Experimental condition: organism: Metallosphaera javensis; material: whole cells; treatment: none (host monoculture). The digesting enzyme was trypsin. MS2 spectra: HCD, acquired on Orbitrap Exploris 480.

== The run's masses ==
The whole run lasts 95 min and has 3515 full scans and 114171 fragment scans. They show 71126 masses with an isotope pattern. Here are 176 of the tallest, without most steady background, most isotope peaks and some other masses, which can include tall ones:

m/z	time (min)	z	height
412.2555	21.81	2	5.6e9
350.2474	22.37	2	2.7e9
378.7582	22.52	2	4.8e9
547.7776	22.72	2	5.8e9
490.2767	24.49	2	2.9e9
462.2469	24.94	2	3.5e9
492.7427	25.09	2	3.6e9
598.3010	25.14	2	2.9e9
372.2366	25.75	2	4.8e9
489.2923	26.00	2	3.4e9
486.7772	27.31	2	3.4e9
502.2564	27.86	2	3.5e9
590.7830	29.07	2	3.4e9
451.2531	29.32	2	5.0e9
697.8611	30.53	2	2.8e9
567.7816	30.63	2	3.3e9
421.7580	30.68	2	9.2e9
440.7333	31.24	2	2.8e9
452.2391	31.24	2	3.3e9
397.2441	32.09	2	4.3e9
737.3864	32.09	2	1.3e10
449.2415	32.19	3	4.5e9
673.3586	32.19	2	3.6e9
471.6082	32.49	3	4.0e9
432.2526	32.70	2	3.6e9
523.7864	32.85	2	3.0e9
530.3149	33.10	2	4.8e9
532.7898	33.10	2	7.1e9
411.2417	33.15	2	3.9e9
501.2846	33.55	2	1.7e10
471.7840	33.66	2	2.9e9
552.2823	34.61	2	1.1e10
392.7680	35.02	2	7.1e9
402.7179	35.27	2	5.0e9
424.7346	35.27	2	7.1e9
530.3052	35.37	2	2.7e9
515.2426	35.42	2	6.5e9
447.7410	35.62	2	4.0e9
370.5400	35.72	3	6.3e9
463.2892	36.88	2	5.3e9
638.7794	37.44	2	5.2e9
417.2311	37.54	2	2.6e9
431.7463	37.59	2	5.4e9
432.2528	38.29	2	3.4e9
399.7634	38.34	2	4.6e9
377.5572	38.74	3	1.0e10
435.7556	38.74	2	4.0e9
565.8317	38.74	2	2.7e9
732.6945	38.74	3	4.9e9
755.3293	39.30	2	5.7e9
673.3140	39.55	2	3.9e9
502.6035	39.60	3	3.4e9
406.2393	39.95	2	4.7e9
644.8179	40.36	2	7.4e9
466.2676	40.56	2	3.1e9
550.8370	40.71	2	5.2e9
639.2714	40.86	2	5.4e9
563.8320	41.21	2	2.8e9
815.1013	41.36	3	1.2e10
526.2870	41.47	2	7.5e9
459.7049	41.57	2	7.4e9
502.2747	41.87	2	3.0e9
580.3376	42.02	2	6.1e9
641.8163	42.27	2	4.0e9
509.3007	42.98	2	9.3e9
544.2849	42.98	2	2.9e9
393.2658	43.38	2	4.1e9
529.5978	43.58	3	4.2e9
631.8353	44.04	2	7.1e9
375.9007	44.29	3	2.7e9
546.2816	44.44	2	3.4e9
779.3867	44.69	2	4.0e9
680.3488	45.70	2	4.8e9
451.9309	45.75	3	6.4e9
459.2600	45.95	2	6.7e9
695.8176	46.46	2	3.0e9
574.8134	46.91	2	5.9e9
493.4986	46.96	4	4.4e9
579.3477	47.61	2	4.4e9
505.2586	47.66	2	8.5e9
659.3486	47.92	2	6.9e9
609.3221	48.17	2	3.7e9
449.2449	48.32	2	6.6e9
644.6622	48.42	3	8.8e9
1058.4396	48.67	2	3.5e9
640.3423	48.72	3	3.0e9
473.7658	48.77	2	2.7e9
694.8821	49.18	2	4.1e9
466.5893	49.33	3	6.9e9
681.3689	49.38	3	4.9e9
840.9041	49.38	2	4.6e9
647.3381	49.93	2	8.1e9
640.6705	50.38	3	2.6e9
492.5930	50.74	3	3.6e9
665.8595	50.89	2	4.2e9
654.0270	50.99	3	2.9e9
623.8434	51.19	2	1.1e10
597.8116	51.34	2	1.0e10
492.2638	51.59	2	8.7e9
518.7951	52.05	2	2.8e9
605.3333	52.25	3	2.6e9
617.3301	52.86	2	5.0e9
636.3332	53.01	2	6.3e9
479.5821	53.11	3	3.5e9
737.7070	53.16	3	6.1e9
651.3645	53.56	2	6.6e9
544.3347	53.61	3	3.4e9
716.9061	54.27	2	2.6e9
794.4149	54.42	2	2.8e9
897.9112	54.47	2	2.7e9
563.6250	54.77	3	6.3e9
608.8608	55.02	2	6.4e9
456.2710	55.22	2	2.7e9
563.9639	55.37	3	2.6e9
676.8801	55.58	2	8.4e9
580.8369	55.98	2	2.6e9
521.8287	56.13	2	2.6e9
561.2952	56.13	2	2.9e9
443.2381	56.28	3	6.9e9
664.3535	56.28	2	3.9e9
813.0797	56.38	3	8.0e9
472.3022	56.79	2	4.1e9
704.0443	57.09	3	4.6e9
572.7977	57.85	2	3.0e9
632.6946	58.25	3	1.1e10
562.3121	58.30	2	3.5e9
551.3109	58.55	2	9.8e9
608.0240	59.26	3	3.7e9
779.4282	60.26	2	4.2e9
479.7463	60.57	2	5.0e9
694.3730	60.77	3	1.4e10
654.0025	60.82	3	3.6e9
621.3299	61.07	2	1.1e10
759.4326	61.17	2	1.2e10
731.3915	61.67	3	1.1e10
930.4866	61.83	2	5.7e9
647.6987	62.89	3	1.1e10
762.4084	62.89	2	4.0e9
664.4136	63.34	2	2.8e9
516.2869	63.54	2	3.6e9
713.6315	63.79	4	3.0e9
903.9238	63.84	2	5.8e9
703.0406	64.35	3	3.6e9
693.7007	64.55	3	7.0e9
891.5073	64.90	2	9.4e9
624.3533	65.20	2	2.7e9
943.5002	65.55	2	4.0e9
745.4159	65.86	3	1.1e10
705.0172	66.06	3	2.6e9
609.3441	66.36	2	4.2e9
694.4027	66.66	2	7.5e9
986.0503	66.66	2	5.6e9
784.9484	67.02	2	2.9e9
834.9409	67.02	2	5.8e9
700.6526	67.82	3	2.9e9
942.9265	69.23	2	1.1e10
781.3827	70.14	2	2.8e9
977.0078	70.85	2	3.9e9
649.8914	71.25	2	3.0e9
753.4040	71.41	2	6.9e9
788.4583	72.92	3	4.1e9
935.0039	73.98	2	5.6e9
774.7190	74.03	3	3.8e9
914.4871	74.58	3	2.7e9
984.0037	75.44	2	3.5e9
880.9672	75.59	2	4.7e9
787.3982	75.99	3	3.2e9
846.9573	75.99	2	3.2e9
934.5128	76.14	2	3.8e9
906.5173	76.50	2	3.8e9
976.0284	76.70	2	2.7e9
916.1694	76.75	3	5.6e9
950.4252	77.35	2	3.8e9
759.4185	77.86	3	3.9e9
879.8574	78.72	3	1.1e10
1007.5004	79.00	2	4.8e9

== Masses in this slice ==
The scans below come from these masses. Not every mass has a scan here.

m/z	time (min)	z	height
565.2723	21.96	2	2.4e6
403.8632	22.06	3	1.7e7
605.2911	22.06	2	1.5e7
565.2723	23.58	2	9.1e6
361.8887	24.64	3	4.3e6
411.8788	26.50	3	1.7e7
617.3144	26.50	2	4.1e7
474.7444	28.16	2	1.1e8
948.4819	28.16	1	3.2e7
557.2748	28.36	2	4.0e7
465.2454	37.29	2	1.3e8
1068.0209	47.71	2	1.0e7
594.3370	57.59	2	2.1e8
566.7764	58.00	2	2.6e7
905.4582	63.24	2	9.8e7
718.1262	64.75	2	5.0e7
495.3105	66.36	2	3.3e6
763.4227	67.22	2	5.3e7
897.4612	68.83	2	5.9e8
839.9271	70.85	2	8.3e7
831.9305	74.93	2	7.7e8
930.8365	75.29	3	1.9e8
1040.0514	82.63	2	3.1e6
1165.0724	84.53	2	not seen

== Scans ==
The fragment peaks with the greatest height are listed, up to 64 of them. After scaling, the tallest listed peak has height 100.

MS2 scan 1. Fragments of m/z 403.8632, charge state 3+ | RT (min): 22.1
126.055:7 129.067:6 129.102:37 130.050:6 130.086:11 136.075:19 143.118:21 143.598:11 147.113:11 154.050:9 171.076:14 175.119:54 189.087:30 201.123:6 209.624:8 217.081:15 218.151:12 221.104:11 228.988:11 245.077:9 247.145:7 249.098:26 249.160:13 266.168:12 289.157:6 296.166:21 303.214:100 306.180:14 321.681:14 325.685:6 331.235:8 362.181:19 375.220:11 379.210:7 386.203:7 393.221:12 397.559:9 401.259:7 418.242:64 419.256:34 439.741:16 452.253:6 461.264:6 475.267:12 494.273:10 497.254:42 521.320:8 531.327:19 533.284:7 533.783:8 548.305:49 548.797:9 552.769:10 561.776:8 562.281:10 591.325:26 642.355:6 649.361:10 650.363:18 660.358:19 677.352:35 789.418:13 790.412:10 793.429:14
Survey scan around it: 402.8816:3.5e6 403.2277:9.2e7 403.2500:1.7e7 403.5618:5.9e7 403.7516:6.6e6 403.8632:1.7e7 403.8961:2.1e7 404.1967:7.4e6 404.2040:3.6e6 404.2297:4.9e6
Best hit: SEDEVEK[Methyl]GFR (85%) / none of these (15%)
Marked peaks:
126.055 7 ?
129.067 6 ?
129.102 37 ?
130.050 6 ?
130.086 11 ?
136.075 19 ?
143.118 21 ?
143.598 11 ?
147.113 11 ?
154.050 9 ?
171.076 14 ?
175.119 54 y1+
189.087 30 a2+
201.123 6 ?
209.624 8 ?
217.081 15 b2+
218.151 12 ?
221.104 11 ?
228.988 11 ?
245.077 9 ?
247.145 7 ?
249.098 26 ?
249.160 13 ?
266.168 12 ?
289.157 6 ?
296.166 21 ?
303.214 100 ?
306.180 14 ?
321.681 14 ?
325.685 6 y5++
331.235 8 ?
362.181 19 y3-NH3+
375.220 11 y6++
379.210 7 y3+
386.203 7 ?
393.221 12 ?
397.559 9 ?
401.259 7 ?
418.242 64 ?
419.256 34 ?
439.741 16 y7++
452.253 6 ?
461.264 6 ?
475.267 12 ?
494.273 10 ?
497.254 42 y8++
521.320 8 y4+
531.327 19 ?
533.284 7 ?
533.783 8 ?
548.305 49 ?
548.797 9 ?
552.769 10 y9-H2O++
561.776 8 y9++
562.281 10 y9++ 13C
591.325 26 ?
642.355 6 ?
649.361 10 ?
650.363 18 y5+
660.358 19 ?
677.352 35 ?
789.418 13 ?
790.412 10 ?
793.429 14 ?

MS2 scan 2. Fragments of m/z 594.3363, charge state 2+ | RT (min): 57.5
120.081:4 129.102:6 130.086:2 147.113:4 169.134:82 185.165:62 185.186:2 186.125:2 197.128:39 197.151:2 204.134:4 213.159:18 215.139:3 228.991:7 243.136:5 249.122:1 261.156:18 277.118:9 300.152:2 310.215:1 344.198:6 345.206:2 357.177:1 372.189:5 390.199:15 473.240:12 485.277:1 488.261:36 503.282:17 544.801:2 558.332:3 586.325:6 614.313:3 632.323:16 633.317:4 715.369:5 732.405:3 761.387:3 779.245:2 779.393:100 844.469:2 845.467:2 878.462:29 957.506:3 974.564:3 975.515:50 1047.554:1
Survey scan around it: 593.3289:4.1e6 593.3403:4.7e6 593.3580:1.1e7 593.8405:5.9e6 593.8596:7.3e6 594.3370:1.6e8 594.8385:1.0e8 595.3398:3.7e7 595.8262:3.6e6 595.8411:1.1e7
Best hit: VLPVFELEGGK (99%)
Marked peaks:
120.081 4 imm(F)
129.102 6 y1-H2O+
130.086 2 y1-NH3+
147.113 4 y1+
169.134 82 internal PV-CO
185.165 62 a2+
185.186 2 ?
186.125 2 y2-H2O+
197.128 39 internal PV
197.151 2 ?
204.134 4 y2+
213.159 18 b2+
215.139 3 internal EL-CO
228.991 7 ?
243.136 5 internal EL
249.122 1 internal FE-CO
261.156 18 y3+
277.118 9 internal FE
300.152 2 ?
310.215 1 b3+
344.198 6 internal PVF
345.206 2 ?
357.177 1 internal LEGG
372.189 5 y4-H2O+
390.199 15 y4+
473.240 12 internal PVFE
485.277 1 y5-H2O+
488.261 36 y9++
503.282 17 y5+
544.801 2 y10++
558.332 3 ?
586.325 6 internal PVFEL
614.313 3 y6-H2O+
632.323 16 y6+
633.317 4 ?
715.369 5 internal PVFELE
732.405 3 ?
761.387 3 y7-H2O+
779.245 2 ?
779.393 100 y7+
844.469 2 ?
845.467 2 ?
878.462 29 y8+
957.506 3 y9-H2O+
974.564 3 ?
975.515 50 y9+
1047.554 1 ?

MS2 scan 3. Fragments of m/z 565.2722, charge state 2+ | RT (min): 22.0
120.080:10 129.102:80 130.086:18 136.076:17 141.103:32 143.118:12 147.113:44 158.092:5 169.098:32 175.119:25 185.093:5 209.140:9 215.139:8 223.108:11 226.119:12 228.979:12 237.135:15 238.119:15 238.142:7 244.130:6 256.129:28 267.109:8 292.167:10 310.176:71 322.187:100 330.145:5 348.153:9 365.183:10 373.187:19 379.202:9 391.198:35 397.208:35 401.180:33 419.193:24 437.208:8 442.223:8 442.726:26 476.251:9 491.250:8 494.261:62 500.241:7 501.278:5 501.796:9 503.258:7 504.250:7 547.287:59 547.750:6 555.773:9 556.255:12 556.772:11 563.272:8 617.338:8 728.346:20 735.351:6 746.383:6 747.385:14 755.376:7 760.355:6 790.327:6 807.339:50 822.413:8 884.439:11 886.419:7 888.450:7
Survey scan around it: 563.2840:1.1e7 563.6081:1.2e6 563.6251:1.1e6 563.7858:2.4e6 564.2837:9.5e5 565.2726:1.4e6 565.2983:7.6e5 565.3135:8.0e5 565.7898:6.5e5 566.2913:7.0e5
Best hit: DKMNYIAM[Oxidation]K (90%)
Marked peaks:
120.080 10 ?
129.102 80 y1-H2O+
130.086 18 y1-NH3+
136.076 17 imm(Y)
141.103 32 ?
143.118 12 ?
147.113 44 y1+
158.092 5 ?
169.098 32 ?
175.119 25 ?
185.093 5 ?
209.140 9 ?
215.139 8 ?
223.108 11 ?
226.119 12 b2-H2O+
228.979 12 ?
237.135 15 ?
238.119 15 ?
238.142 7 ?
244.130 6 b2+
256.129 28 ?
267.109 8 ?
292.167 10 ?
310.176 71 ?
322.187 100 ?
330.145 5 ?
348.153 9 ?
365.183 10 y3+
373.187 19 ?
379.202 9 ?
391.198 35 ?
397.208 35 ?
401.180 33 ?
419.193 24 ?
437.208 8 ?
442.223 8 ?
442.726 26 ?
476.251 9 ?
491.250 8 ?
494.261 62 ?
500.241 7 ?
501.278 5 ?
501.796 9 ?
503.258 7 ?
504.250 7 ?
547.287 59 ?
547.750 6 ?
555.773 9 ?
556.255 12 ?
556.772 11 ?
563.272 8 ?
617.338 8 ?
728.346 20 ?
735.351 6 ?
746.383 6 ?
747.385 14 ?
755.376 7 y6+
760.355 6 ?
790.327 6 ?
807.339 50 ?
822.413 8 ?
884.439 11 ?
886.419 7 y7+
888.450 7 ?

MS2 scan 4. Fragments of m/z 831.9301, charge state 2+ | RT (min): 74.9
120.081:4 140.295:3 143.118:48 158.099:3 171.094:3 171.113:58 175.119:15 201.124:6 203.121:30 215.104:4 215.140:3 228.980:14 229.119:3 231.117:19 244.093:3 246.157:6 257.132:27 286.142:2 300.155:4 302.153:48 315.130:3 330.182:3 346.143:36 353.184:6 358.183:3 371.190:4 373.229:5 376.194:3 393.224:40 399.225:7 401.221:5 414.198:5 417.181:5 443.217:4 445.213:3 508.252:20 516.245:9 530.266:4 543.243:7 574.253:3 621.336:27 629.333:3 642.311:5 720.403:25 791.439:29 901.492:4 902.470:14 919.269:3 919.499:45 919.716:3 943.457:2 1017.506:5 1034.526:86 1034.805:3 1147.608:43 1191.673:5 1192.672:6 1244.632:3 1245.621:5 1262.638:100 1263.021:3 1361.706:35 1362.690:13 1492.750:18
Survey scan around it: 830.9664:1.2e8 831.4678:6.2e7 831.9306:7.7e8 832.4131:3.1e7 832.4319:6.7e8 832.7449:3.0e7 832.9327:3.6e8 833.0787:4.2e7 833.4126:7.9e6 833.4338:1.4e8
Best hit: AVMVDIDQAVIDFAR (99%)
Marked peaks:
120.081 4 imm(F)
140.295 3 ?
143.118 48 a2+
158.099 3 ?
171.094 3 ?
171.113 58 b2+
175.119 15 y1+
201.124 6 internal DI-CO
203.121 30 internal VM-CO
215.104 4 internal VD
215.140 3 ?
228.980 14 ?
229.119 3 internal DI
231.117 19 internal VM
244.093 3 internal DQ
246.157 6 y2+
257.132 27 ?
286.142 2 ?
300.155 4 ?
302.153 48 b3+
315.130 3 internal DQA
330.182 3 internal VMV
346.143 36 internal MVD
353.184 6 ?
358.183 3 ?
371.190 4 ?
373.229 5 a4+
376.194 3 y3-NH3+
393.224 40 y3+
399.225 7 internal AVID
401.221 5 b4+
414.198 5 internal DQAV
417.181 5 ?
443.217 4 internal VDID
445.213 3 internal VMVD
508.252 20 y4+
516.245 9 b5+
530.266 4 ?
543.243 7 ?
574.253 3 ?
621.336 27 y5+
629.333 3 b6+
642.311 5 ?
720.403 25 y6+
791.439 29 y7+
901.492 4 y8-H2O+
902.470 14 y8-NH3+
919.269 3 ?
919.499 45 y8+
919.716 3 ?
943.457 2 b9+
1017.506 5 y9-NH3+
1034.526 86 y9+
1034.805 3 ?
1147.608 43 y10+
1191.673 5 ?
1192.672 6 ?
1244.632 3 y11-H2O+
1245.621 5 y11-NH3+
1262.638 100 y11+
1263.021 3 ?
1361.706 35 y12+
1362.690 13 ?
1492.750 18 y13+

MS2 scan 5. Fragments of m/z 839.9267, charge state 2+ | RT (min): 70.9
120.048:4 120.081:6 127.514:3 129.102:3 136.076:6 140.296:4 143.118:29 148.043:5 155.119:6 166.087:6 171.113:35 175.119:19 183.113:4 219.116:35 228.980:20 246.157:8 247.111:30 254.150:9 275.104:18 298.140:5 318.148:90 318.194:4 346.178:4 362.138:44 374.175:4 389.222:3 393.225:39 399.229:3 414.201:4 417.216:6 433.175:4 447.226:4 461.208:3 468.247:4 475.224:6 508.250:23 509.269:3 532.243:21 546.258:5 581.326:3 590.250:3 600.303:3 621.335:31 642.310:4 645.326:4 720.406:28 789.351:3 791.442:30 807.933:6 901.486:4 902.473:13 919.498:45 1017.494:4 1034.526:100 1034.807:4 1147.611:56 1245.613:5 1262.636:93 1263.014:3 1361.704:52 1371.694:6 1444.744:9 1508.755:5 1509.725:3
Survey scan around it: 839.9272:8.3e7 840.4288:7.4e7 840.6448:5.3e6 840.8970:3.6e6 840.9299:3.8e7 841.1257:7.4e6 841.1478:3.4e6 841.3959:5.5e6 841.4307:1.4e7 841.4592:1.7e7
Relative to scan 4, the neutral mass is about 15.99 Da heavier. Shared peaks include that scan's y5+, y6+, y7+, y8+, y9+, y10+, y11+ and y12+. Moved by the same mass: that scan's b3+ to 318.148, b4+ to 417.216, b5+ to 532.243, b6+ to 645.326.
Best hit: AVM[Oxidation]VDIDQAVIDFAR (99%)
Marked peaks:
120.048 4 ?
120.081 6 imm(F)
127.514 3 ?
129.102 3 ?
136.076 6 ?
140.296 4 ?
143.118 29 a2+
148.043 5 ?
155.119 6 ?
166.087 6 ?
171.113 35 b2+
175.119 19 y1+
183.113 4 ?
219.116 35 internal VM[Oxidation]-CO
228.980 20 ?
246.157 8 y2+
247.111 30 internal VM[Oxidation]
254.150 9 b3-CH4SO+
275.104 18 ?
298.140 5 ?
318.148 90 b3+
318.194 4 ?
346.178 4 internal VM[Oxidation]V
362.138 44 internal M[Oxidation]VD
374.175 4 ?
389.222 3 a4+
393.225 39 y3+
399.229 3 ?
414.201 4 internal DQAV
417.216 6 b4+
433.175 4 ?
447.226 4 internal IDFA
461.208 3 internal VM[Oxidation]VD
468.247 4 b5-CH4SO+
475.224 6 internal M[Oxidation]VDI
508.250 23 y4+
509.269 3 ?
532.243 21 b5+
546.258 5 ?
581.326 3 b6-CH4SO+
590.250 3 ?
600.303 3 ?
621.335 31 y5+
642.310 4 ?
645.326 4 b6+
720.406 28 y6+
789.351 3 ?
791.442 30 y7+
807.933 6 precursor-CH4SO++
901.486 4 y8-H2O+
902.473 13 y8-NH3+
919.498 45 y8+
1017.494 4 y9-NH3+
1034.526 100 y9+
1034.807 4 ?
1147.611 56 y10+
1245.613 5 y11-NH3+
1262.636 93 y11+
1263.014 3 ?
1361.704 52 y12+
1371.694 6 ?
1444.744 9 y13-CH4SO+
1508.755 5 ?
1509.725 3 ?

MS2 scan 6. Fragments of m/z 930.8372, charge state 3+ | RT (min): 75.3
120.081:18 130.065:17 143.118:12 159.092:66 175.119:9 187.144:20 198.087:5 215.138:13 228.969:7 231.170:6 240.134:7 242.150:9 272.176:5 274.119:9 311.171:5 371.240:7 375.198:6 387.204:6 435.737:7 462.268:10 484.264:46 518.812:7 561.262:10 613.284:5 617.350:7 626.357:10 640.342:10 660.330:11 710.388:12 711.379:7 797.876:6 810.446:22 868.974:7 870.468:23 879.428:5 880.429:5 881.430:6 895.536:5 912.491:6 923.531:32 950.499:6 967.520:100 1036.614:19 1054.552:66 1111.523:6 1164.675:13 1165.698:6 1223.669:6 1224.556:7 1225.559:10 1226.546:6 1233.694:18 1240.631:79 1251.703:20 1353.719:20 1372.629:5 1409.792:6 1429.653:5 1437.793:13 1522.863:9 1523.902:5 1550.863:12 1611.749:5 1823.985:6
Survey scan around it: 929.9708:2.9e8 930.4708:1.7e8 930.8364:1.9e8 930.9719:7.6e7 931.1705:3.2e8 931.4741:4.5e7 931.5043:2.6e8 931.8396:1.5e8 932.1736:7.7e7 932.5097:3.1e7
Best hit: TLRPGDAVILQSWIWSPPIVGEAER (99%)
Marked peaks:
120.081 18 ?
130.065 17 ?
143.118 12 ?
159.092 66 imm(W)
175.119 9 y1+
187.144 20 a2+
198.087 5 ?
215.138 13 b2+
228.969 7 ?
231.170 6 ?
240.134 7 ?
242.150 9 internal LQ
272.176 5 ?
274.119 9 internal SW
311.171 5 ?
371.240 7 b3+
375.198 6 y3+
387.204 6 internal SWI
435.737 7 y8++
462.268 10 b9++
484.264 46 y9++
518.812 7 b10++
561.262 10 y5+
613.284 5 ?
617.350 7 b12-H2O++
626.357 10 b12++
640.342 10 b6+
660.330 11 y6+
710.388 12 b13-H2O++
711.379 7 b7+
797.876 6 ?
810.446 22 b8+
868.974 7 b15++
870.468 23 y8+
879.428 5 ?
880.429 5 ?
881.430 6 ?
895.536 5 a9+
912.491 6 b16++
923.531 32 b9+
950.499 6 y9-NH3+
967.520 100 y9+
1036.614 19 b10+
1054.552 66 y10+
1111.523 6 ?
1164.675 13 b11+
1165.698 6 ?
1223.669 6 ?
1224.556 7 ?
1225.559 10 ?
1226.546 6 ?
1233.694 18 b12-H2O+
1240.631 79 y11+
1251.703 20 b12+
1353.719 20 y12+
1372.629 5 ?
1409.792 6 a13+
1429.653 5 ?
1437.793 13 b13+
1522.863 9 a14+
1523.902 5 ?
1550.863 12 b14+
1611.749 5 ?
1823.985 6 b16+

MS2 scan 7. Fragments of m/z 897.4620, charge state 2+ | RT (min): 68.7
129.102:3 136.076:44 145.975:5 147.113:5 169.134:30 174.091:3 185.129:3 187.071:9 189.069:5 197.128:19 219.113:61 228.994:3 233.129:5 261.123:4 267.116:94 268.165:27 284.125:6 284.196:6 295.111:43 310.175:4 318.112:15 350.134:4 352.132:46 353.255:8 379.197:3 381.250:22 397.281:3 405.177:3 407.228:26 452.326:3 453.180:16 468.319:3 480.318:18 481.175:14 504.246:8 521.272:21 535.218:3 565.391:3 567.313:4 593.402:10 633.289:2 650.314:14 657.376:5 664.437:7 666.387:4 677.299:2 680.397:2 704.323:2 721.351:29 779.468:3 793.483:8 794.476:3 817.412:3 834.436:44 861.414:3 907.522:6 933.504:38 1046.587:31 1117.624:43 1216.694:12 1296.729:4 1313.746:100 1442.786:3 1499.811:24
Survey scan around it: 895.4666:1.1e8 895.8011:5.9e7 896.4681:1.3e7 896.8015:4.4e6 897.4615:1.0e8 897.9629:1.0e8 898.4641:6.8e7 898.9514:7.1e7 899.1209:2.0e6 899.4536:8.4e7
Best hit: YMGEPVALVLAENPYK (99%)
Marked peaks:
129.102 3 y1-H2O+
136.076 44 imm(Y)
145.975 5 ?
147.113 5 y1+
169.134 30 internal PV-CO
174.091 3 ?
185.129 3 internal AL
187.071 9 internal GE
189.069 5 internal MG
197.128 19 internal PV
219.113 61 ?
228.994 3 ?
233.129 5 internal PY-CO
261.123 4 internal PY
267.116 94 a2+
268.165 27 internal PVA
284.125 6 internal GEP
284.196 6 internal VAL
295.111 43 b2+
310.175 4 y2+
318.112 15 internal MGE
350.134 4 ?
352.132 46 b3+
353.255 8 ?
379.197 3 ?
381.250 22 internal PVAL
397.281 3 internal ALVL
405.177 3 ?
407.228 26 y3+
452.326 3 ?
453.180 16 a4+
468.319 3 ?
480.318 18 internal PVALV
481.175 14 b4+
504.246 8 y4-NH3+
521.272 21 y4+
535.218 3 ?
565.391 3 ?
567.313 4 ?
593.402 10 internal PVALVL
633.289 2 y5-NH3+
650.314 14 y5+
657.376 5 y12++
664.437 7 ?
666.387 4 ?
677.299 2 b6+
680.397 2 ?
704.323 2 y6-NH3+
721.351 29 y6+
779.468 3 ?
793.483 8 ?
794.476 3 ?
817.412 3 y7-NH3+
834.436 44 y7+
861.414 3 b8+
907.522 6 ?
933.504 38 y8+
1046.587 31 y9+
1117.624 43 y10+
1216.694 12 y11+
1296.729 4 y12-NH3+
1313.746 100 y12+
1442.786 3 y13+
1499.811 24 y14+

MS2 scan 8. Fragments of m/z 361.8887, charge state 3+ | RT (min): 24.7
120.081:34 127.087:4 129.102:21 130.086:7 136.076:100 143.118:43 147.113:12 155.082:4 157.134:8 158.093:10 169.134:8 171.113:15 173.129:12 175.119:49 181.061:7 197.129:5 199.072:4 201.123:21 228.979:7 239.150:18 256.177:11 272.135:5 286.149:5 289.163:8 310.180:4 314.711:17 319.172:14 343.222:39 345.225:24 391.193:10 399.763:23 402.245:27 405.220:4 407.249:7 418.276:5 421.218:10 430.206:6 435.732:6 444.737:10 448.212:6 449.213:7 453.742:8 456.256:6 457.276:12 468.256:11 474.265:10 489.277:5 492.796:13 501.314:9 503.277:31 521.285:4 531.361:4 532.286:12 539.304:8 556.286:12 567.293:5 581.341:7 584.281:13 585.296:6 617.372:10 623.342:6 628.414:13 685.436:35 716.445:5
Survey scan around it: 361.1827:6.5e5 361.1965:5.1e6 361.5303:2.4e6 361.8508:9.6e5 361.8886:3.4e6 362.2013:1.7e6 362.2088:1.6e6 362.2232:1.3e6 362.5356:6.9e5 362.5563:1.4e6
Best hit: VADIGPITK[Methyl]R (90%)
Marked peaks:
120.081 34 ?
127.087 4 ?
129.102 21 ?
130.086 7 ?
136.076 100 ?
143.118 43 a2+
147.113 12 ?
155.082 4 ?
157.134 8 ?
158.093 10 y1-NH3+
169.134 8 ?
171.113 15 b2+
173.129 12 ?
175.119 49 y1+
181.061 7 ?
197.129 5 ?
199.072 4 ?
201.123 21 ?
228.979 7 ?
239.150 18 ?
256.177 11 ?
272.135 5 ?
286.149 5 ?
289.163 8 ?
310.180 4 ?
314.711 17 y5++
319.172 14 ?
343.222 39 y6++
345.225 24 ?
391.193 10 ?
399.763 23 y7++
402.245 27 ?
405.220 4 ?
407.249 7 ?
418.276 5 y3+
421.218 10 ?
430.206 6 ?
435.732 6 ?
444.737 10 ?
448.212 6 ?
449.213 7 ?
453.742 8 ?
456.256 6 ?
457.276 12 y8++
468.256 11 ?
474.265 10 ?
489.277 5 ?
492.796 13 y9++
501.314 9 ?
503.277 31 ?
521.285 4 ?
531.361 4 y4+
532.286 12 ?
539.304 8 ?
556.286 12 ?
567.293 5 ?
581.341 7 ?
584.281 13 ?
585.296 6 ?
617.372 10 ?
623.342 6 ?
628.414 13 y5+
685.436 35 y6+
716.445 5 ?

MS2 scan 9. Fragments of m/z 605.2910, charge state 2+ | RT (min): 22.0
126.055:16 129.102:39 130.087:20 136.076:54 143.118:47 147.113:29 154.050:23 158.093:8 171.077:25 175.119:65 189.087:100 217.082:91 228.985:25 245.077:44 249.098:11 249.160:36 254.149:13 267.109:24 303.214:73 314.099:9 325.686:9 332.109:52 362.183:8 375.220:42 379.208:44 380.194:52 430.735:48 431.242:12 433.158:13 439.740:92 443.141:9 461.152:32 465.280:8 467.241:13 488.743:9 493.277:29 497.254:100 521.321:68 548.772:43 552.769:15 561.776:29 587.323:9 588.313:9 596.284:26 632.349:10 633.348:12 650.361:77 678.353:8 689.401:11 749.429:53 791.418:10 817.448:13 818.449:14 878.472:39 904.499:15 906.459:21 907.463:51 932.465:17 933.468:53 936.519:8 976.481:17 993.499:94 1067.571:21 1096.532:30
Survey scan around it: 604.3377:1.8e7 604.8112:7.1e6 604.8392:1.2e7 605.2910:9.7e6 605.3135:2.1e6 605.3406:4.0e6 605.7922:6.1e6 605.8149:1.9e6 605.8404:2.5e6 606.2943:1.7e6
Same neutral mass as scan 1, at another charge and at about the same time. Shared peaks include that scan's y3+, y4+, y5+, y5++, y6++, y7++, y8++ and y9++.
Best hit: SEDEVEK[Methyl]GFR (90%)
Marked peaks:
126.055 16 ?
129.102 39 ?
130.087 20 ?
136.076 54 ?
143.118 47 ?
147.113 29 ?
154.050 23 ?
158.093 8 y1-NH3+
171.077 25 ?
175.119 65 y1+
189.087 100 a2+
217.082 91 b2+
228.985 25 ?
245.077 44 internal ED
249.098 11 ?
249.160 36 ?
254.149 13 ?
267.109 24 ?
303.214 73 ?
314.099 9 b3-H2O+
325.686 9 y5++
332.109 52 b3+
362.183 8 y3-NH3+
375.220 42 y6++
379.208 44 y3+
380.194 52 ?
430.735 48 y7-H2O++
431.242 12 ?
433.158 13 a4+
439.740 92 y7++
443.141 9 b4-H2O+
461.152 32 b4+
465.280 8 ?
467.241 13 ?
488.743 9 y8-NH3++
493.277 29 ?
497.254 100 y8++
521.321 68 y4+
548.772 43 ?
552.769 15 y9-H2O++
561.776 29 y9++
587.323 9 ?
588.313 9 ?
596.284 26 precursor-H2O++
632.349 10 y5-H2O+
633.348 12 ?
650.361 77 y5+
678.353 8 ?
689.401 11 ?
749.429 53 y6+
791.418 10 ?
817.448 13 ?
818.449 14 ?
878.472 39 y7+
904.499 15 ?
906.459 21 ?
907.463 51 ?
932.465 17 ?
933.468 53 ?
936.519 8 ?
976.481 17 y8-NH3+
993.499 94 y8+
1067.571 21 ?
1096.532 30 ?

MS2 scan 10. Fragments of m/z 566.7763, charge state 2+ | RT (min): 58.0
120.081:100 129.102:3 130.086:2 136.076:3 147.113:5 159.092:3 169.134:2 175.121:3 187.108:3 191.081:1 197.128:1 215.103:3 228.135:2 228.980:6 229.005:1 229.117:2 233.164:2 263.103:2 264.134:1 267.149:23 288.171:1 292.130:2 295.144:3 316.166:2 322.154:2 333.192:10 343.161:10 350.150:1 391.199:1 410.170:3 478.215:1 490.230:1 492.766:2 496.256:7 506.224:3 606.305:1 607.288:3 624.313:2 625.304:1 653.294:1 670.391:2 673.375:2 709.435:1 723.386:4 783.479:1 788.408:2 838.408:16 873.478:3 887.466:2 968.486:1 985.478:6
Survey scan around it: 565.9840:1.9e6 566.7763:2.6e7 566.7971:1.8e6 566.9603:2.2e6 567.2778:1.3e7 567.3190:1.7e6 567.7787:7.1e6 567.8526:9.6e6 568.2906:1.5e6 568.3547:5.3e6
Best hit: FFDVQYWK (99%)
Marked peaks:
120.081 100 imm(F)
129.102 3 y1-H2O+
130.086 2 y1-NH3+
136.076 3 imm(Y)
147.113 5 y1+
159.092 3 imm(W)
169.134 2 ?
175.121 3 ?
187.108 3 internal DV-CO
191.081 1 ?
197.128 1 ?
215.103 3 internal DV
228.135 2 internal VQ
228.980 6 ?
229.005 1 ?
229.117 2 ?
233.164 2 ?
263.103 2 internal FD
264.134 1 internal QY-CO
267.149 23 a2+
288.171 1 ?
292.130 2 internal QY
295.144 3 b2+
316.166 2 y2-NH3+
322.154 2 internal YW-CO
333.192 10 y2+
343.161 10 internal DVQ
350.150 1 internal YW
391.199 1 internal VQY
410.170 3 b3+
478.215 1 ?
490.230 1 internal FDVQ
492.766 2 ?
496.256 7 y3+
506.224 3 internal DVQY
606.305 1 y4-H2O+
607.288 3 y4-NH3+
624.313 2 y4+
625.304 1 ?
653.294 1 ?
670.391 2 ?
673.375 2 ?
709.435 1 ?
723.386 4 y5+
783.479 1 ?
788.408 2 ?
838.408 16 y6+
873.478 3 ?
887.466 2 ?
968.486 1 ?
985.478 6 y7+

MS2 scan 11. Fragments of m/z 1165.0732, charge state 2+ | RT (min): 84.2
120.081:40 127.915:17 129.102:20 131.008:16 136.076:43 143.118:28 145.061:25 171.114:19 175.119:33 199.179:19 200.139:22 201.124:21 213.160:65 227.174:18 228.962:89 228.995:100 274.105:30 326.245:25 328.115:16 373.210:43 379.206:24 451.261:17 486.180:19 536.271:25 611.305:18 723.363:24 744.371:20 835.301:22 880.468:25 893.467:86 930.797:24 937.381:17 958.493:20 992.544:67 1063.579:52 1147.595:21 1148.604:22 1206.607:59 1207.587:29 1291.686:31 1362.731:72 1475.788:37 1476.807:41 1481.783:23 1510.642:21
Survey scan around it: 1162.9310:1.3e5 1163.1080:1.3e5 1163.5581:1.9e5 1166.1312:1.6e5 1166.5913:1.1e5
Best hit: unidentified

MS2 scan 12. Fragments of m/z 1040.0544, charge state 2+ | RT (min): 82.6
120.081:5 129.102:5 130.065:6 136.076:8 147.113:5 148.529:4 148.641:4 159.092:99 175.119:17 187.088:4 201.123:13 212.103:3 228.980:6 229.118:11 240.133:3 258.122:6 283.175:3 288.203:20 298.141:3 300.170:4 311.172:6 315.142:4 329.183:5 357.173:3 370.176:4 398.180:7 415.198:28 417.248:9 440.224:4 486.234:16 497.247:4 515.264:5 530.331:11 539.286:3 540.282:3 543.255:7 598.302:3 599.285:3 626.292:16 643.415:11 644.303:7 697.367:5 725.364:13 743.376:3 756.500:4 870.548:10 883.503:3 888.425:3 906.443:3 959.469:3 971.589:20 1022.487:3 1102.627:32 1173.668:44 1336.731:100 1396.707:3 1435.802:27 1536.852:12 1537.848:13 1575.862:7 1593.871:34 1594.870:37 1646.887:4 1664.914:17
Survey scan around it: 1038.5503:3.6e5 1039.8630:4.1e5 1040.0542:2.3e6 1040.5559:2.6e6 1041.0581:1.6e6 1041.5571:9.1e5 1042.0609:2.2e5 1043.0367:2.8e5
Best hit: DLWAGTVYAMTNIILEIR (99%)
Marked peaks:
120.081 5 ?
129.102 5 ?
130.065 6 ?
136.076 8 imm(Y)
147.113 5 ?
148.529 4 ?
148.641 4 ?
159.092 99 imm(W)
175.119 17 y1+
187.088 4 ?
201.123 13 a2+
212.103 3 ?
228.980 6 ?
229.118 11 b2+
240.133 3 ?
258.122 6 internal WA
283.175 3 ?
288.203 20 y2+
298.141 3 ?
300.170 4 internal LW
311.172 6 internal TNI-H2O
315.142 4 ?
329.183 5 internal TNI
357.173 3 ?
370.176 4 ?
398.180 7 ?
415.198 28 b3+
417.248 9 y3+
440.224 4 ?
486.234 16 b4+
497.247 4 ?
515.264 5 a5+
530.331 11 y4+
539.286 3 ?
540.282 3 ?
543.255 7 b5+
598.302 3 ?
599.285 3 ?
626.292 16 b6-H2O+
643.415 11 y5+
644.303 7 b6+
697.367 5 ?
725.364 13 b7-H2O+
743.376 3 b7+
756.500 4 y6+
870.548 10 y7+
883.503 3 ?
888.425 3 b8-H2O+
906.443 3 b8+
959.469 3 b9-H2O+
971.589 20 y8+
1022.487 3 ?
1102.627 32 y9+
1173.668 44 y10+
1336.731 100 y11+
1396.707 3 ?
1435.802 27 y12+
1536.852 12 y13+
1537.848 13 y13+ 13C
1575.862 7 y14-H2O+
1593.871 34 y14+
1594.870 37 y14+ 13C
1646.887 4 y15-H2O+
1664.914 17 y15+

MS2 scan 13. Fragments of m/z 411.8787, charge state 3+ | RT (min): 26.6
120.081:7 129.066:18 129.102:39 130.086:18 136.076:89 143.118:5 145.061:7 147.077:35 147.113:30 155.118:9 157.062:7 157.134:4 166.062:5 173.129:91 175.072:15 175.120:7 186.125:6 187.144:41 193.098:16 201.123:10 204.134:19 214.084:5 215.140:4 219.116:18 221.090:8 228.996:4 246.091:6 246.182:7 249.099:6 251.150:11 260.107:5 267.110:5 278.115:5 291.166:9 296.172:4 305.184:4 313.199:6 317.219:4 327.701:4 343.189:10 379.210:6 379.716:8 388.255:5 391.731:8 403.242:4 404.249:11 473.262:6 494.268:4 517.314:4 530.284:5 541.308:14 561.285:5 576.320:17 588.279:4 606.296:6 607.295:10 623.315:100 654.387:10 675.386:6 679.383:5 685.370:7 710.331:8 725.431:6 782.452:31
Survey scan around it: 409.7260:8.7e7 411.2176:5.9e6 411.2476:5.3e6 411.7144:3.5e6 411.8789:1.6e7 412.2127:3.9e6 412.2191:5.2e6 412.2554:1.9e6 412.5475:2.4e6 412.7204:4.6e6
Best hit: SSGGYGALHLGSK (98%)
Marked peaks:
120.081 7 ?
129.066 18 ?
129.102 39 y1-H2O+
130.086 18 y1-NH3+
136.076 89 imm(Y)
143.118 5 ?
145.061 7 ?
147.077 35 a2+
147.113 30 y1+
155.118 9 ?
157.062 7 b2-H2O+
157.134 4 ?
166.062 5 ?
173.129 91 ?
175.072 15 b2+
175.120 7 ?
186.125 6 ?
187.144 41 ?
193.098 16 ?
201.123 10 ?
204.134 19 ?
214.084 5 b3-H2O+
215.140 4 ?
219.116 18 ?
221.090 8 ?
228.996 4 ?
246.091 6 ?
246.182 7 ?
249.099 6 ?
251.150 11 ?
260.107 5 ?
267.110 5 ?
278.115 5 internal GGY
291.166 9 y3+
296.172 4 ?
305.184 4 ?
313.199 6 ?
317.219 4 ?
327.701 4 y6++
343.189 10 ?
379.210 6 internal GALH
379.716 8 ?
388.255 5 ?
391.731 8 y8++
403.242 4 ?
404.249 11 y4+
473.262 6 y9++
494.268 4 ?
517.314 4 ?
530.284 5 y11++
541.308 14 y5+
561.285 5 ?
576.320 17 ?
588.279 4 ?
606.296 6 ?
607.295 10 ?
623.315 100 ?
654.387 10 y6+
675.386 6 ?
679.383 5 ?
685.370 7 ?
710.331 8 ?
725.431 6 y7+
782.452 31 y8+

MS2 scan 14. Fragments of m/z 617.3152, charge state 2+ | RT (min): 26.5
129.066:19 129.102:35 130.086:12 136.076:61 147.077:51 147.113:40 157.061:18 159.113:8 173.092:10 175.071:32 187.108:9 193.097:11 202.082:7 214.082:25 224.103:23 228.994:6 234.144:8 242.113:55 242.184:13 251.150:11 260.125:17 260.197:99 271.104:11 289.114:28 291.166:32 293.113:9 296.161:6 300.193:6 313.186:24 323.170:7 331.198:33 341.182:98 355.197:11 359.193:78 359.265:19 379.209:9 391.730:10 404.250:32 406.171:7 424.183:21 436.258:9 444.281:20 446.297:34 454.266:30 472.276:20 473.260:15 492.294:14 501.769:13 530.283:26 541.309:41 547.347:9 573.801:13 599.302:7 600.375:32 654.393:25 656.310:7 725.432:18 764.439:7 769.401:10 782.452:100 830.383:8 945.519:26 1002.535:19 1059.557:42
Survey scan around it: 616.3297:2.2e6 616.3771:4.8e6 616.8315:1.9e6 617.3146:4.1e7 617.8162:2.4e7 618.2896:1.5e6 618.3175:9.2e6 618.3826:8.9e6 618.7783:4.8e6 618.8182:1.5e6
Same neutral mass as scan 13, at another charge and at about the same time. Recurring here: scan 13's y4+, y5+, y6+, y7+, y8+, y8++, y9++ and y11++.
Best hit: SSGGYGALHLGSK (99%)
Marked peaks:
129.066 19 internal GA
129.102 35 y1-H2O+
130.086 12 y1-NH3+
136.076 61 imm(Y)
147.077 51 a2+
147.113 40 y1+
157.061 18 b2-H2O+
159.113 8 ?
173.092 10 ?
175.071 32 b2+
187.108 9 ?
193.097 11 ?
202.082 7 internal SGG
214.082 25 b3-H2O+
224.103 23 ?
228.994 6 ?
234.144 8 y2+
242.113 55 ?
242.184 13 ?
251.150 11 internal LH
260.125 17 ?
260.197 99 ?
271.104 11 b4-H2O+
289.114 28 b4+
291.166 32 y3+
293.113 9 ?
296.161 6 ?
300.193 6 ?
313.186 24 ?
323.170 7 ?
331.198 33 ?
341.182 98 ?
355.197 11 ?
359.193 78 ?
359.265 19 ?
379.209 9 internal GALH
391.730 10 y8++
404.250 32 y4+
406.171 7 ?
424.183 21 ?
436.258 9 ?
444.281 20 ?
446.297 34 ?
454.266 30 ?
472.276 20 ?
473.260 15 y9++
492.294 14 ?
501.769 13 y10++
530.283 26 y11++
541.309 41 y5+
547.347 9 ?
573.801 13 y12++
599.302 7 ?
600.375 32 ?
654.393 25 y6+
656.310 7 ?
725.432 18 y7+
764.439 7 y8-H2O+
769.401 10 ?
782.452 100 y8+
830.383 8 b9+
945.519 26 y9+
1002.535 19 y10+
1059.557 42 y11+

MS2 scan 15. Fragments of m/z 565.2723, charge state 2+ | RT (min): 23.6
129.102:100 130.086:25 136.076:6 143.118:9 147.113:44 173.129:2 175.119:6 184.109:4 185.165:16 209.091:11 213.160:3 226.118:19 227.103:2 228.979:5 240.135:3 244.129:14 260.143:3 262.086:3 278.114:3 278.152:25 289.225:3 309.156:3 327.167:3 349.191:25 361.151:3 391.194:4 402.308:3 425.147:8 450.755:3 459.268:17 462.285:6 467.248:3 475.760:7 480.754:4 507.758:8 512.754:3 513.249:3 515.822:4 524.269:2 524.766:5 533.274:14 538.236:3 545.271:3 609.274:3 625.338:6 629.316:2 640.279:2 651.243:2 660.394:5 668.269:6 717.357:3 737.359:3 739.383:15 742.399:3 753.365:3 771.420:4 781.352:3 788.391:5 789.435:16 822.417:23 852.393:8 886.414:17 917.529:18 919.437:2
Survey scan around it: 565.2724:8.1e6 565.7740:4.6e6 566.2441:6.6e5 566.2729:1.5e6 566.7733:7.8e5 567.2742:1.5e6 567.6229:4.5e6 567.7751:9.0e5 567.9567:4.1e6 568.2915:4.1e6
The same precursor as scan 3, but 2 min later. A modification may sit on another residue here, which would move the fragments between the two sites. Shared peaks include scan 3's b2+, y1+ and y7+.
Best hit: DKM[Oxidation]NYIAMK (99%)
Marked peaks:
129.102 100 y1-H2O+
130.086 25 y1-NH3+
136.076 6 imm(Y)
143.118 9 ?
147.113 44 y1+
173.129 2 ?
175.119 6 ?
184.109 4 ?
185.165 16 ?
209.091 11 ?
213.160 3 ?
226.118 19 b2-H2O+
227.103 2 b2-NH3+
228.979 5 ?
240.135 3 ?
244.129 14 b2+
260.143 3 y2-H2O+
262.086 3 ?
278.114 3 ?
278.152 25 y2+
289.225 3 ?
309.156 3 ?
327.167 3 b3-CH4SO+
349.191 25 y3+
361.151 3 ?
391.194 4 ?
402.308 3 ?
425.147 8 internal M[Oxidation]NY
450.755 3 ?
459.268 17 ?
462.285 6 ?
467.248 3 ?
475.760 7 y8-CH4SO++
480.754 4 ?
507.758 8 y8++
512.754 3 ?
513.249 3 ?
515.822 4 ?
524.269 2 ?
524.766 5 ?
533.274 14 precursor-CH4SO++
538.236 3 internal M[Oxidation]NYI
545.271 3 ?
609.274 3 ?
625.338 6 y5+
629.316 2 ?
640.279 2 a5+
651.243 2 b5-NH3+
660.394 5 ?
668.269 6 b5+
717.357 3 b6-CH4SO+
737.359 3 ?
739.383 15 y6+
742.399 3 ?
753.365 3 a6+
771.420 4 ?
781.352 3 b6+
788.391 5 b7-CH4SO+
789.435 16 ?
822.417 23 y7-CH4SO+
852.393 8 b7+
886.414 17 y7+
917.529 18 ?
919.437 2 b8-CH4SO+

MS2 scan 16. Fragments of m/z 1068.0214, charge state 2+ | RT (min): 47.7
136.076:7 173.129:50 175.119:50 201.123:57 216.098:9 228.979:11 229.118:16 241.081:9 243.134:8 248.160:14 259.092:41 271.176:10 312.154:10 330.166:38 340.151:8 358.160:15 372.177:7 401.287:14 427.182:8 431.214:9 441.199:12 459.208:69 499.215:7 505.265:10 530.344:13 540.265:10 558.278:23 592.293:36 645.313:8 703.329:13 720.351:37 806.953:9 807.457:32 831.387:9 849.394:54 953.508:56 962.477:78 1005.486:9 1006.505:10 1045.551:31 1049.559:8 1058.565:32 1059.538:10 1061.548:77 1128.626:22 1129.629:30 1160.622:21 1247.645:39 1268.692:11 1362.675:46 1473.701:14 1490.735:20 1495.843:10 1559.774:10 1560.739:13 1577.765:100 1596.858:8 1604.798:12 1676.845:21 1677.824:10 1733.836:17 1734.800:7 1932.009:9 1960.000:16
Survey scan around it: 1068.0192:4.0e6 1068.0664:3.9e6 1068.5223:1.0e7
Best hit: SLEEVSQDSVVLEQSQETK (99%)
Marked peaks:
136.076 7 ?
173.129 50 a2+
175.119 50 ?
201.123 57 b2+
216.098 9 internal SQ
228.979 11 ?
229.118 16 internal EV
241.081 9 internal EE-H2O
243.134 8 internal LE
248.160 14 y2+
259.092 41 internal EE
271.176 10 ?
312.154 10 b3-H2O+
330.166 38 b3+
340.151 8 internal EEV-H2O
358.160 15 internal EEV
372.177 7 internal LEE
401.287 14 ?
427.182 8 ?
431.214 9 a4+
441.199 12 b4-H2O+
459.208 69 b4+
499.215 7 ?
505.265 10 y4+
530.344 13 ?
540.265 10 b5-H2O+
558.278 23 b5+
592.293 36 y5+
645.313 8 b6+
703.329 13 y6-NH3+
720.351 37 y6+
806.953 9 ?
807.457 32 ?
831.387 9 y7-H2O+
849.394 54 y7+
953.508 56 ?
962.477 78 y8+
1005.486 9 ?
1006.505 10 ?
1045.551 31 ?
1049.559 8 ?
1058.565 32 ?
1059.538 10 ?
1061.548 77 y9+
1128.626 22 ?
1129.629 30 ?
1160.622 21 y10+
1247.645 39 y11+
1268.692 11 ?
1362.675 46 y12+
1473.701 14 y13-NH3+
1490.735 20 y13+
1495.843 10 ?
1559.774 10 ?
1560.739 13 y14-NH3+
1577.765 100 y14+
1596.858 8 ?
1604.798 12 ?
1676.845 21 y15+
1677.824 10 ?
1733.836 17 ?
1734.800 7 ?
1932.009 9 ?
1960.000 16 ?

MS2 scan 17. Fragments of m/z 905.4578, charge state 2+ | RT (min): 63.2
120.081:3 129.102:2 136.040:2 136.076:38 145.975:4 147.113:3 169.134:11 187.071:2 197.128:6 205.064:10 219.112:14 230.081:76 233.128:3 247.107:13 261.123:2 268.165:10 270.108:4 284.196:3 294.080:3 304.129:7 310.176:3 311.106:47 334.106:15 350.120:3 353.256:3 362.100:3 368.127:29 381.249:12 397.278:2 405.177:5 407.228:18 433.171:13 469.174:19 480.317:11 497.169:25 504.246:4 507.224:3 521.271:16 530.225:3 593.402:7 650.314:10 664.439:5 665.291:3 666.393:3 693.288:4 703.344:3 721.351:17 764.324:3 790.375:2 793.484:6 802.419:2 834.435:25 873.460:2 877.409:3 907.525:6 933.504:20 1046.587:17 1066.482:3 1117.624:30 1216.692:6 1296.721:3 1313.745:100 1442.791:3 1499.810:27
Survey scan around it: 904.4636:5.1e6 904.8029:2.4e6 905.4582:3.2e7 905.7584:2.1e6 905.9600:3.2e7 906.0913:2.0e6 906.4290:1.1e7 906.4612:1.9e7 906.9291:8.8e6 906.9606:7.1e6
Compared with scan 7, this peptide measures about 15.99 Da heavier. Shared peaks include that scan's y7+, y8+, y9+, y10+, y11+, y12+, y13+ and y14+. Shifted by that mass: scan 7's b2+ to 311.106, b3+ to 368.127, b4+ to 497.169, b6+ to 693.288, b8+ to 877.409.
Best hit: YM[Oxidation]GEPVALVLAENPYK (99%)
Marked peaks:
120.081 3 ?
129.102 2 y1-H2O+
136.040 2 ?
136.076 38 imm(Y)
145.975 4 ?
147.113 3 y1+
169.134 11 internal PV-CO
187.071 2 internal GE
197.128 6 internal PV
205.064 10 internal M[Oxidation]G
219.112 14 ?
230.081 76 ?
233.128 3 internal PY-CO
247.107 13 b2-CH4SO+
261.123 2 internal PY
268.165 10 internal PVA
270.108 4 ?
284.196 3 internal VAL
294.080 3 ?
304.129 7 b3-CH4SO+
310.176 3 y2+
311.106 47 b2+
334.106 15 internal M[Oxidation]GE
350.120 3 b3-H2O+
353.256 3 ?
362.100 3 ?
368.127 29 b3+
381.249 12 internal PVAL
397.278 2 internal ALVL
405.177 5 ?
407.228 18 y3+
433.171 13 b4-CH4SO+
469.174 19 a4+
480.317 11 internal PVALV
497.169 25 b4+
504.246 4 y4-NH3+
507.224 3 ?
521.271 16 y4+
530.225 3 b5-CH4SO+
593.402 7 internal PVALVL
650.314 10 y5+
664.439 5 ?
665.291 3 a6+
666.393 3 ?
693.288 4 b6+
703.344 3 y6-H2O+
721.351 17 y6+
764.324 3 b7+
790.375 2 ?
793.484 6 ?
802.419 2 ?
834.435 25 y7+
873.460 2 precursor-CH4SO++
877.409 3 b8+
907.525 6 ?
933.504 20 y8+
1046.587 17 y9+
1066.482 3 ?
1117.624 30 y10+
1216.692 6 y11+
1296.721 3 y12-NH3+
1313.745 100 y12+
1442.791 3 y13+
1499.810 27 y14+

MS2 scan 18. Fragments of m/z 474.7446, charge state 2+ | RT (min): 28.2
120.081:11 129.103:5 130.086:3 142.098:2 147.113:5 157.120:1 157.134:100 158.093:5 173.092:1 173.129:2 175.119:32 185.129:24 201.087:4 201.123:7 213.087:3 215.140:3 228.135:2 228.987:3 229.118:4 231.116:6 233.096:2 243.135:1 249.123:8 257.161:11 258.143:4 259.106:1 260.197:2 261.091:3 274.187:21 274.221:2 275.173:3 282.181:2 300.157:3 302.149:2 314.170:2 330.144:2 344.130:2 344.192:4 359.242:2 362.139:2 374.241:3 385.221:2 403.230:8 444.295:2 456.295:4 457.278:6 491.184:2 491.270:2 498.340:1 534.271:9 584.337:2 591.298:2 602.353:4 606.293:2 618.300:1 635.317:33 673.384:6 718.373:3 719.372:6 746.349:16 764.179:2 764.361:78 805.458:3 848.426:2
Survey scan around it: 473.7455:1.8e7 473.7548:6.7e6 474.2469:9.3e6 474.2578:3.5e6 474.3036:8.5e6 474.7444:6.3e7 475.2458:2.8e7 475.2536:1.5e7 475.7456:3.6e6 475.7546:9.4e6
Best hit: AIETMEVR (99%)
Marked peaks:
120.081 11 ?
129.103 5 ?
130.086 3 ?
142.098 2 ?
147.113 5 ?
157.120 1 ?
157.134 100 a2+
158.093 5 y1-NH3+
173.092 1 ?
173.129 2 ?
175.119 32 y1+
185.129 24 b2+
201.087 4 ?
201.123 7 internal EV-CO
213.087 3 ?
215.140 3 internal IE-CO
228.135 2 ?
228.987 3 ?
229.118 4 internal EV
231.116 6 ?
233.096 2 internal TM
243.135 1 internal IE
249.123 8 ?
257.161 11 y2-NH3+
258.143 4 ?
259.106 1 ?
260.197 2 ?
261.091 3 internal ME
274.187 21 y2+
274.221 2 ?
275.173 3 ?
282.181 2 ?
300.157 3 ?
302.149 2 ?
314.170 2 b3+
330.144 2 ?
344.130 2 internal ETM-H2O
344.192 4 ?
359.242 2 ?
362.139 2 internal ETM
374.241 3 ?
385.221 2 y3-H2O+
403.230 8 y3+
444.295 2 ?
456.295 4 ?
457.278 6 ?
491.184 2 internal ETME
491.270 2 ?
498.340 1 ?
534.271 9 y4+
584.337 2 ?
591.298 2 ?
602.353 4 ?
606.293 2 ?
618.300 1 ?
635.317 33 y5+
673.384 6 ?
718.373 3 ?
719.372 6 ?
746.349 16 y6-H2O+
764.179 2 ?
764.361 78 y6+
805.458 3 ?
848.426 2 ?

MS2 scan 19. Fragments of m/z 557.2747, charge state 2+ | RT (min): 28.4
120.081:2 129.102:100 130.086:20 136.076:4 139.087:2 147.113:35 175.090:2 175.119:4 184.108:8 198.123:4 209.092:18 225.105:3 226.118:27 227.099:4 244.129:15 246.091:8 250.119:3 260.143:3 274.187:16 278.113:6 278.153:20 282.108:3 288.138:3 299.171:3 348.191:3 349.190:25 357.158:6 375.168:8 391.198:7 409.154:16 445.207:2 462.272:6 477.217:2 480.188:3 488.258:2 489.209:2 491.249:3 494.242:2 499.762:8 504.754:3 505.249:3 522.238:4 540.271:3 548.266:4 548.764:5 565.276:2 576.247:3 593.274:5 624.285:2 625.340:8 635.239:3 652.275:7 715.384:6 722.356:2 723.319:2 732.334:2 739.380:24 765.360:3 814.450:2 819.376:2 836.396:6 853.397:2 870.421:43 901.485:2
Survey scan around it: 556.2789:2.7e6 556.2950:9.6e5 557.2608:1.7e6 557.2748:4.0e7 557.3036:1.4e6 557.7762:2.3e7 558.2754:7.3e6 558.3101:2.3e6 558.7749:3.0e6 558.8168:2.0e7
Compared with scan 3, the neutral mass is about 15.99 Da lighter. Recurring here: that scan's b2+ and y1+. Shifted by that mass: that scan's y3+ to 349.190, y6+ to 739.380, y7+ to 870.421.
Best hit: DKMNYIAMK (99%)
Marked peaks:
120.081 2 ?
129.102 100 y1-H2O+
130.086 20 y1-NH3+
136.076 4 imm(Y)
139.087 2 ?
147.113 35 y1+
175.090 2 ?
175.119 4 ?
184.108 8 ?
198.123 4 ?
209.092 18 ?
225.105 3 ?
226.118 27 b2-H2O+
227.099 4 ?
244.129 15 b2+
246.091 8 internal MN
250.119 3 internal NY-CO
260.143 3 y2-H2O+
274.187 16 ?
278.113 6 internal NY
278.153 20 y2+
282.108 3 ?
288.138 3 ?
299.171 3 ?
348.191 3 internal YIA
349.190 25 y3+
357.158 6 b3-H2O+
375.168 8 b3+
391.198 7 internal NYI
409.154 16 internal MNY
445.207 2 ?
462.272 6 y4+
477.217 2 ?
480.188 3 ?
488.258 2 ?
489.209 2 b4+
491.249 3 y8-NH3++
494.242 2 ?
499.762 8 y8++
504.754 3 ?
505.249 3 ?
522.238 4 internal MNYI
540.271 3 ?
548.266 4 precursor-H2O++
548.764 5 precursor-NH3++
565.276 2 ?
576.247 3 ?
593.274 5 ?
624.285 2 a5+
625.340 8 y5+
635.239 3 ?
652.275 7 b5+
715.384 6 ?
722.356 2 y6-NH3+
723.319 2 ?
732.334 2 ?
739.380 24 y6+
765.360 3 b6+
814.450 2 ?
819.376 2 b7-NH3+
836.396 6 b7+
853.397 2 y7-NH3+
870.421 43 y7+
901.485 2 ?

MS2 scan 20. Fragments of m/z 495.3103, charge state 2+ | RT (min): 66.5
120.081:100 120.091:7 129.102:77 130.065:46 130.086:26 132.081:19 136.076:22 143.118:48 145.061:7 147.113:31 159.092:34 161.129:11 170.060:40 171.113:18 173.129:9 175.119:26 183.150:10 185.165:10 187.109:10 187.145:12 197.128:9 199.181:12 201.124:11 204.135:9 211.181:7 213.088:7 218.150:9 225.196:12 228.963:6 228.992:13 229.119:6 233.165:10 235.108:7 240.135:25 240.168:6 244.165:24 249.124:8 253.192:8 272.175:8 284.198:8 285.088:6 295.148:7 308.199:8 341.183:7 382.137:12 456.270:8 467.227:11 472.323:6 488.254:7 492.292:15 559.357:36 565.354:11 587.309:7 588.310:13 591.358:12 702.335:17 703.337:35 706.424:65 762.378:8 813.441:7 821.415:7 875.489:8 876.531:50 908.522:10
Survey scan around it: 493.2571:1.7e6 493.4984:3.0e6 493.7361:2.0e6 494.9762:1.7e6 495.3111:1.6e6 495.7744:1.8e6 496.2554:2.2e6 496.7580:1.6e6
Best hit: IGIFSLALR (99%)
Marked peaks:
120.081 100 imm(F)
120.091 7 ?
129.102 77 ?
130.065 46 ?
130.086 26 ?
132.081 19 ?
136.076 22 ?
143.118 48 a2+
145.061 7 ?
147.113 31 ?
159.092 34 ?
161.129 11 ?
170.060 40 ?
171.113 18 b2+
173.129 9 ?
175.119 26 y1+
183.150 10 ?
185.165 10 ?
187.109 10 ?
187.145 12 ?
197.128 9 ?
199.181 12 ?
201.124 11 ?
204.135 9 ?
211.181 7 ?
213.088 7 ?
218.150 9 ?
225.196 12 ?
228.963 6 ?
228.992 13 ?
229.119 6 ?
233.165 10 ?
235.108 7 ?
240.135 25 ?
240.168 6 ?
244.165 24 ?
249.124 8 ?
253.192 8 ?
272.175 8 ?
284.198 8 b3+
285.088 6 ?
295.148 7 ?
308.199 8 ?
341.183 7 ?
382.137 12 ?
456.270 8 ?
467.227 11 ?
472.323 6 y4+
488.254 7 ?
492.292 15 ?
559.357 36 y5+
565.354 11 ?
587.309 7 ?
588.310 13 ?
591.358 12 ?
702.335 17 ?
703.337 35 ?
706.424 65 y6+
762.378 8 ?
813.441 7 ?
821.415 7 ?
875.489 8 ?
876.531 50 y8+
908.522 10 ?

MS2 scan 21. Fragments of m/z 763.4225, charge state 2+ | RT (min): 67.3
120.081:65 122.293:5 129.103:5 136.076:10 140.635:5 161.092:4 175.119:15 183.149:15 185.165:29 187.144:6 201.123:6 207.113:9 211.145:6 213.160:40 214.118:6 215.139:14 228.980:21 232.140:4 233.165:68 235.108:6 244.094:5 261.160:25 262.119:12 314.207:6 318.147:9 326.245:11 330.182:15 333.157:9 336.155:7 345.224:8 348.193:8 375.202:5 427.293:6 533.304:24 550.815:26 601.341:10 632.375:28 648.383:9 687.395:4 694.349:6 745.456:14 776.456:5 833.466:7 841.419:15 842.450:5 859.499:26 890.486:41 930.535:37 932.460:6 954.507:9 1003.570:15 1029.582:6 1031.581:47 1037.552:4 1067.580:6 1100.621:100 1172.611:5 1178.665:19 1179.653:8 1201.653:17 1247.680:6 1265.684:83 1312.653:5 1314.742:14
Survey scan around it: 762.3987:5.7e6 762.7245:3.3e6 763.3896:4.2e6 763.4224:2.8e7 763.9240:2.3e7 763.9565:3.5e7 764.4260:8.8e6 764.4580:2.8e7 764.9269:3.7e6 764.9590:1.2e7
Best hit: FISFTANLVSTGLR (85%) / FLSFTANLVSTGLR (15%)
I/L variants: identical fragment masses.
Marked peaks under the best match:
120.081 65 imm(F)
122.293 5 ?
129.103 5 ?
136.076 10 ?
140.635 5 ?
161.092 4 ?
175.119 15 y1+
183.149 15 ?
185.165 29 ?
187.144 6 ?
201.123 6 internal IS
207.113 9 internal SF-CO
211.145 6 ?
213.160 40 ?
214.118 6 ?
215.139 14 ?
228.980 21 ?
232.140 4 ?
233.165 68 a2+
235.108 6 internal SF
244.094 5 ?
261.160 25 b2+
262.119 12 ?
314.207 6 ?
318.147 9 internal SFT-H2O
326.245 11 ?
330.182 15 b3-H2O+
333.157 9 ?
336.155 7 internal SFT
345.224 8 y3+
348.193 8 b3+
375.202 5 ?
427.293 6 ?
533.304 24 y5+
550.815 26 ?
601.341 10 ?
632.375 28 y6+
648.383 9 ?
687.395 4 ?
694.349 6 ?
745.456 14 y7+
776.456 5 ?
833.466 7 ?
841.419 15 ?
842.450 5 ?
859.499 26 y8+
890.486 41 ?
930.535 37 y9+
932.460 6 ?
954.507 9 ?
1003.570 15 ?
1029.582 6 ?
1031.581 47 y10+
1037.552 4 ?
1067.580 6 ?
1100.621 100 ?
1172.611 5 ?
1178.665 19 ?
1179.653 8 ?
1201.653 17 ?
1247.680 6 y12-H2O+
1265.684 83 y12+
1312.653 5 ?
1314.742 14 ?
Probably mixed in: LVLTPIGGQGFVIGR, 2+, precursor 763.96. Ions: 213.160 b2+, 232.140 y2+, 326.245 b3+, 427.293 b4+, 648.383 y6+, 833.466 y8+, 890.486 y9+, 1003.570 y10+, 1100.621 y11+

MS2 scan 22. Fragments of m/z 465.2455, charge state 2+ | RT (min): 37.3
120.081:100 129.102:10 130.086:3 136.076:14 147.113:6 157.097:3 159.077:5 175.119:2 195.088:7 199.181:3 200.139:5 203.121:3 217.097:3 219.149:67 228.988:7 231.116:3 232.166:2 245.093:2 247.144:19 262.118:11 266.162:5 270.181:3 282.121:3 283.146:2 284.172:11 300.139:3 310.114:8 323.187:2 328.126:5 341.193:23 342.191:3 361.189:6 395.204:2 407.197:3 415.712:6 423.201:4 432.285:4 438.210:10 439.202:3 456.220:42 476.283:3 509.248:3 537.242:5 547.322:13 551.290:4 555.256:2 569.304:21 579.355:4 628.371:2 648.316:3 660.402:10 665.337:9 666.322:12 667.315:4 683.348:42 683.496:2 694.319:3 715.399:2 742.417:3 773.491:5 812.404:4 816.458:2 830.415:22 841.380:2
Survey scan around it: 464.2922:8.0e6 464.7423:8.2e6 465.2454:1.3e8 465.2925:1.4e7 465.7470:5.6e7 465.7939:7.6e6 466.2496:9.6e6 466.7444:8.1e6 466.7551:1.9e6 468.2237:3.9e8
Best hit: unassigned

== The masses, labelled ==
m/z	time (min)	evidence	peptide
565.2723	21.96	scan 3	DKMNYIAM[Oxidation]K
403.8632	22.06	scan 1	SEDEVEK[Methyl]GFR
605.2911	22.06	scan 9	SEDEVEK[Methyl]GFR
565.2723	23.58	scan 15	DKM[Oxidation]NYIAMK
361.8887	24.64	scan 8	VADIGPITK[Methyl]R
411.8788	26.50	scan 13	SSGGYGALHLGSK
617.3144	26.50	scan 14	SSGGYGALHLGSK
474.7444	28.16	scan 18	AIETMEVR
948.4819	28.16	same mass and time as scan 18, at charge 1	AIETMEVR
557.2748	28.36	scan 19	DKMNYIAMK
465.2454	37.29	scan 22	no label
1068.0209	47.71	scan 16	SLEEVSQDSVVLEQSQETK
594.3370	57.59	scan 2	VLPVFELEGGK
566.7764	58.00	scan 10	FFDVQYWK
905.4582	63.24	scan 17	YM[Oxidation]GEPVALVLAENPYK
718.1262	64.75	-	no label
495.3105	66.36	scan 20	IGIFSLALR
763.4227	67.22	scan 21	FISFTANLVSTGLR
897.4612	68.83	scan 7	YMGEPVALVLAENPYK
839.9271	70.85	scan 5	AVM[Oxidation]VDIDQAVIDFAR
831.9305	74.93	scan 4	AVMVDIDQAVIDFAR
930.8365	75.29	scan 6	TLRPGDAVILQSWIWSPPIVGEAER
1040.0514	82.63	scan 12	DLWAGTVYAMTNIILEIR
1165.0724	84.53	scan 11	no label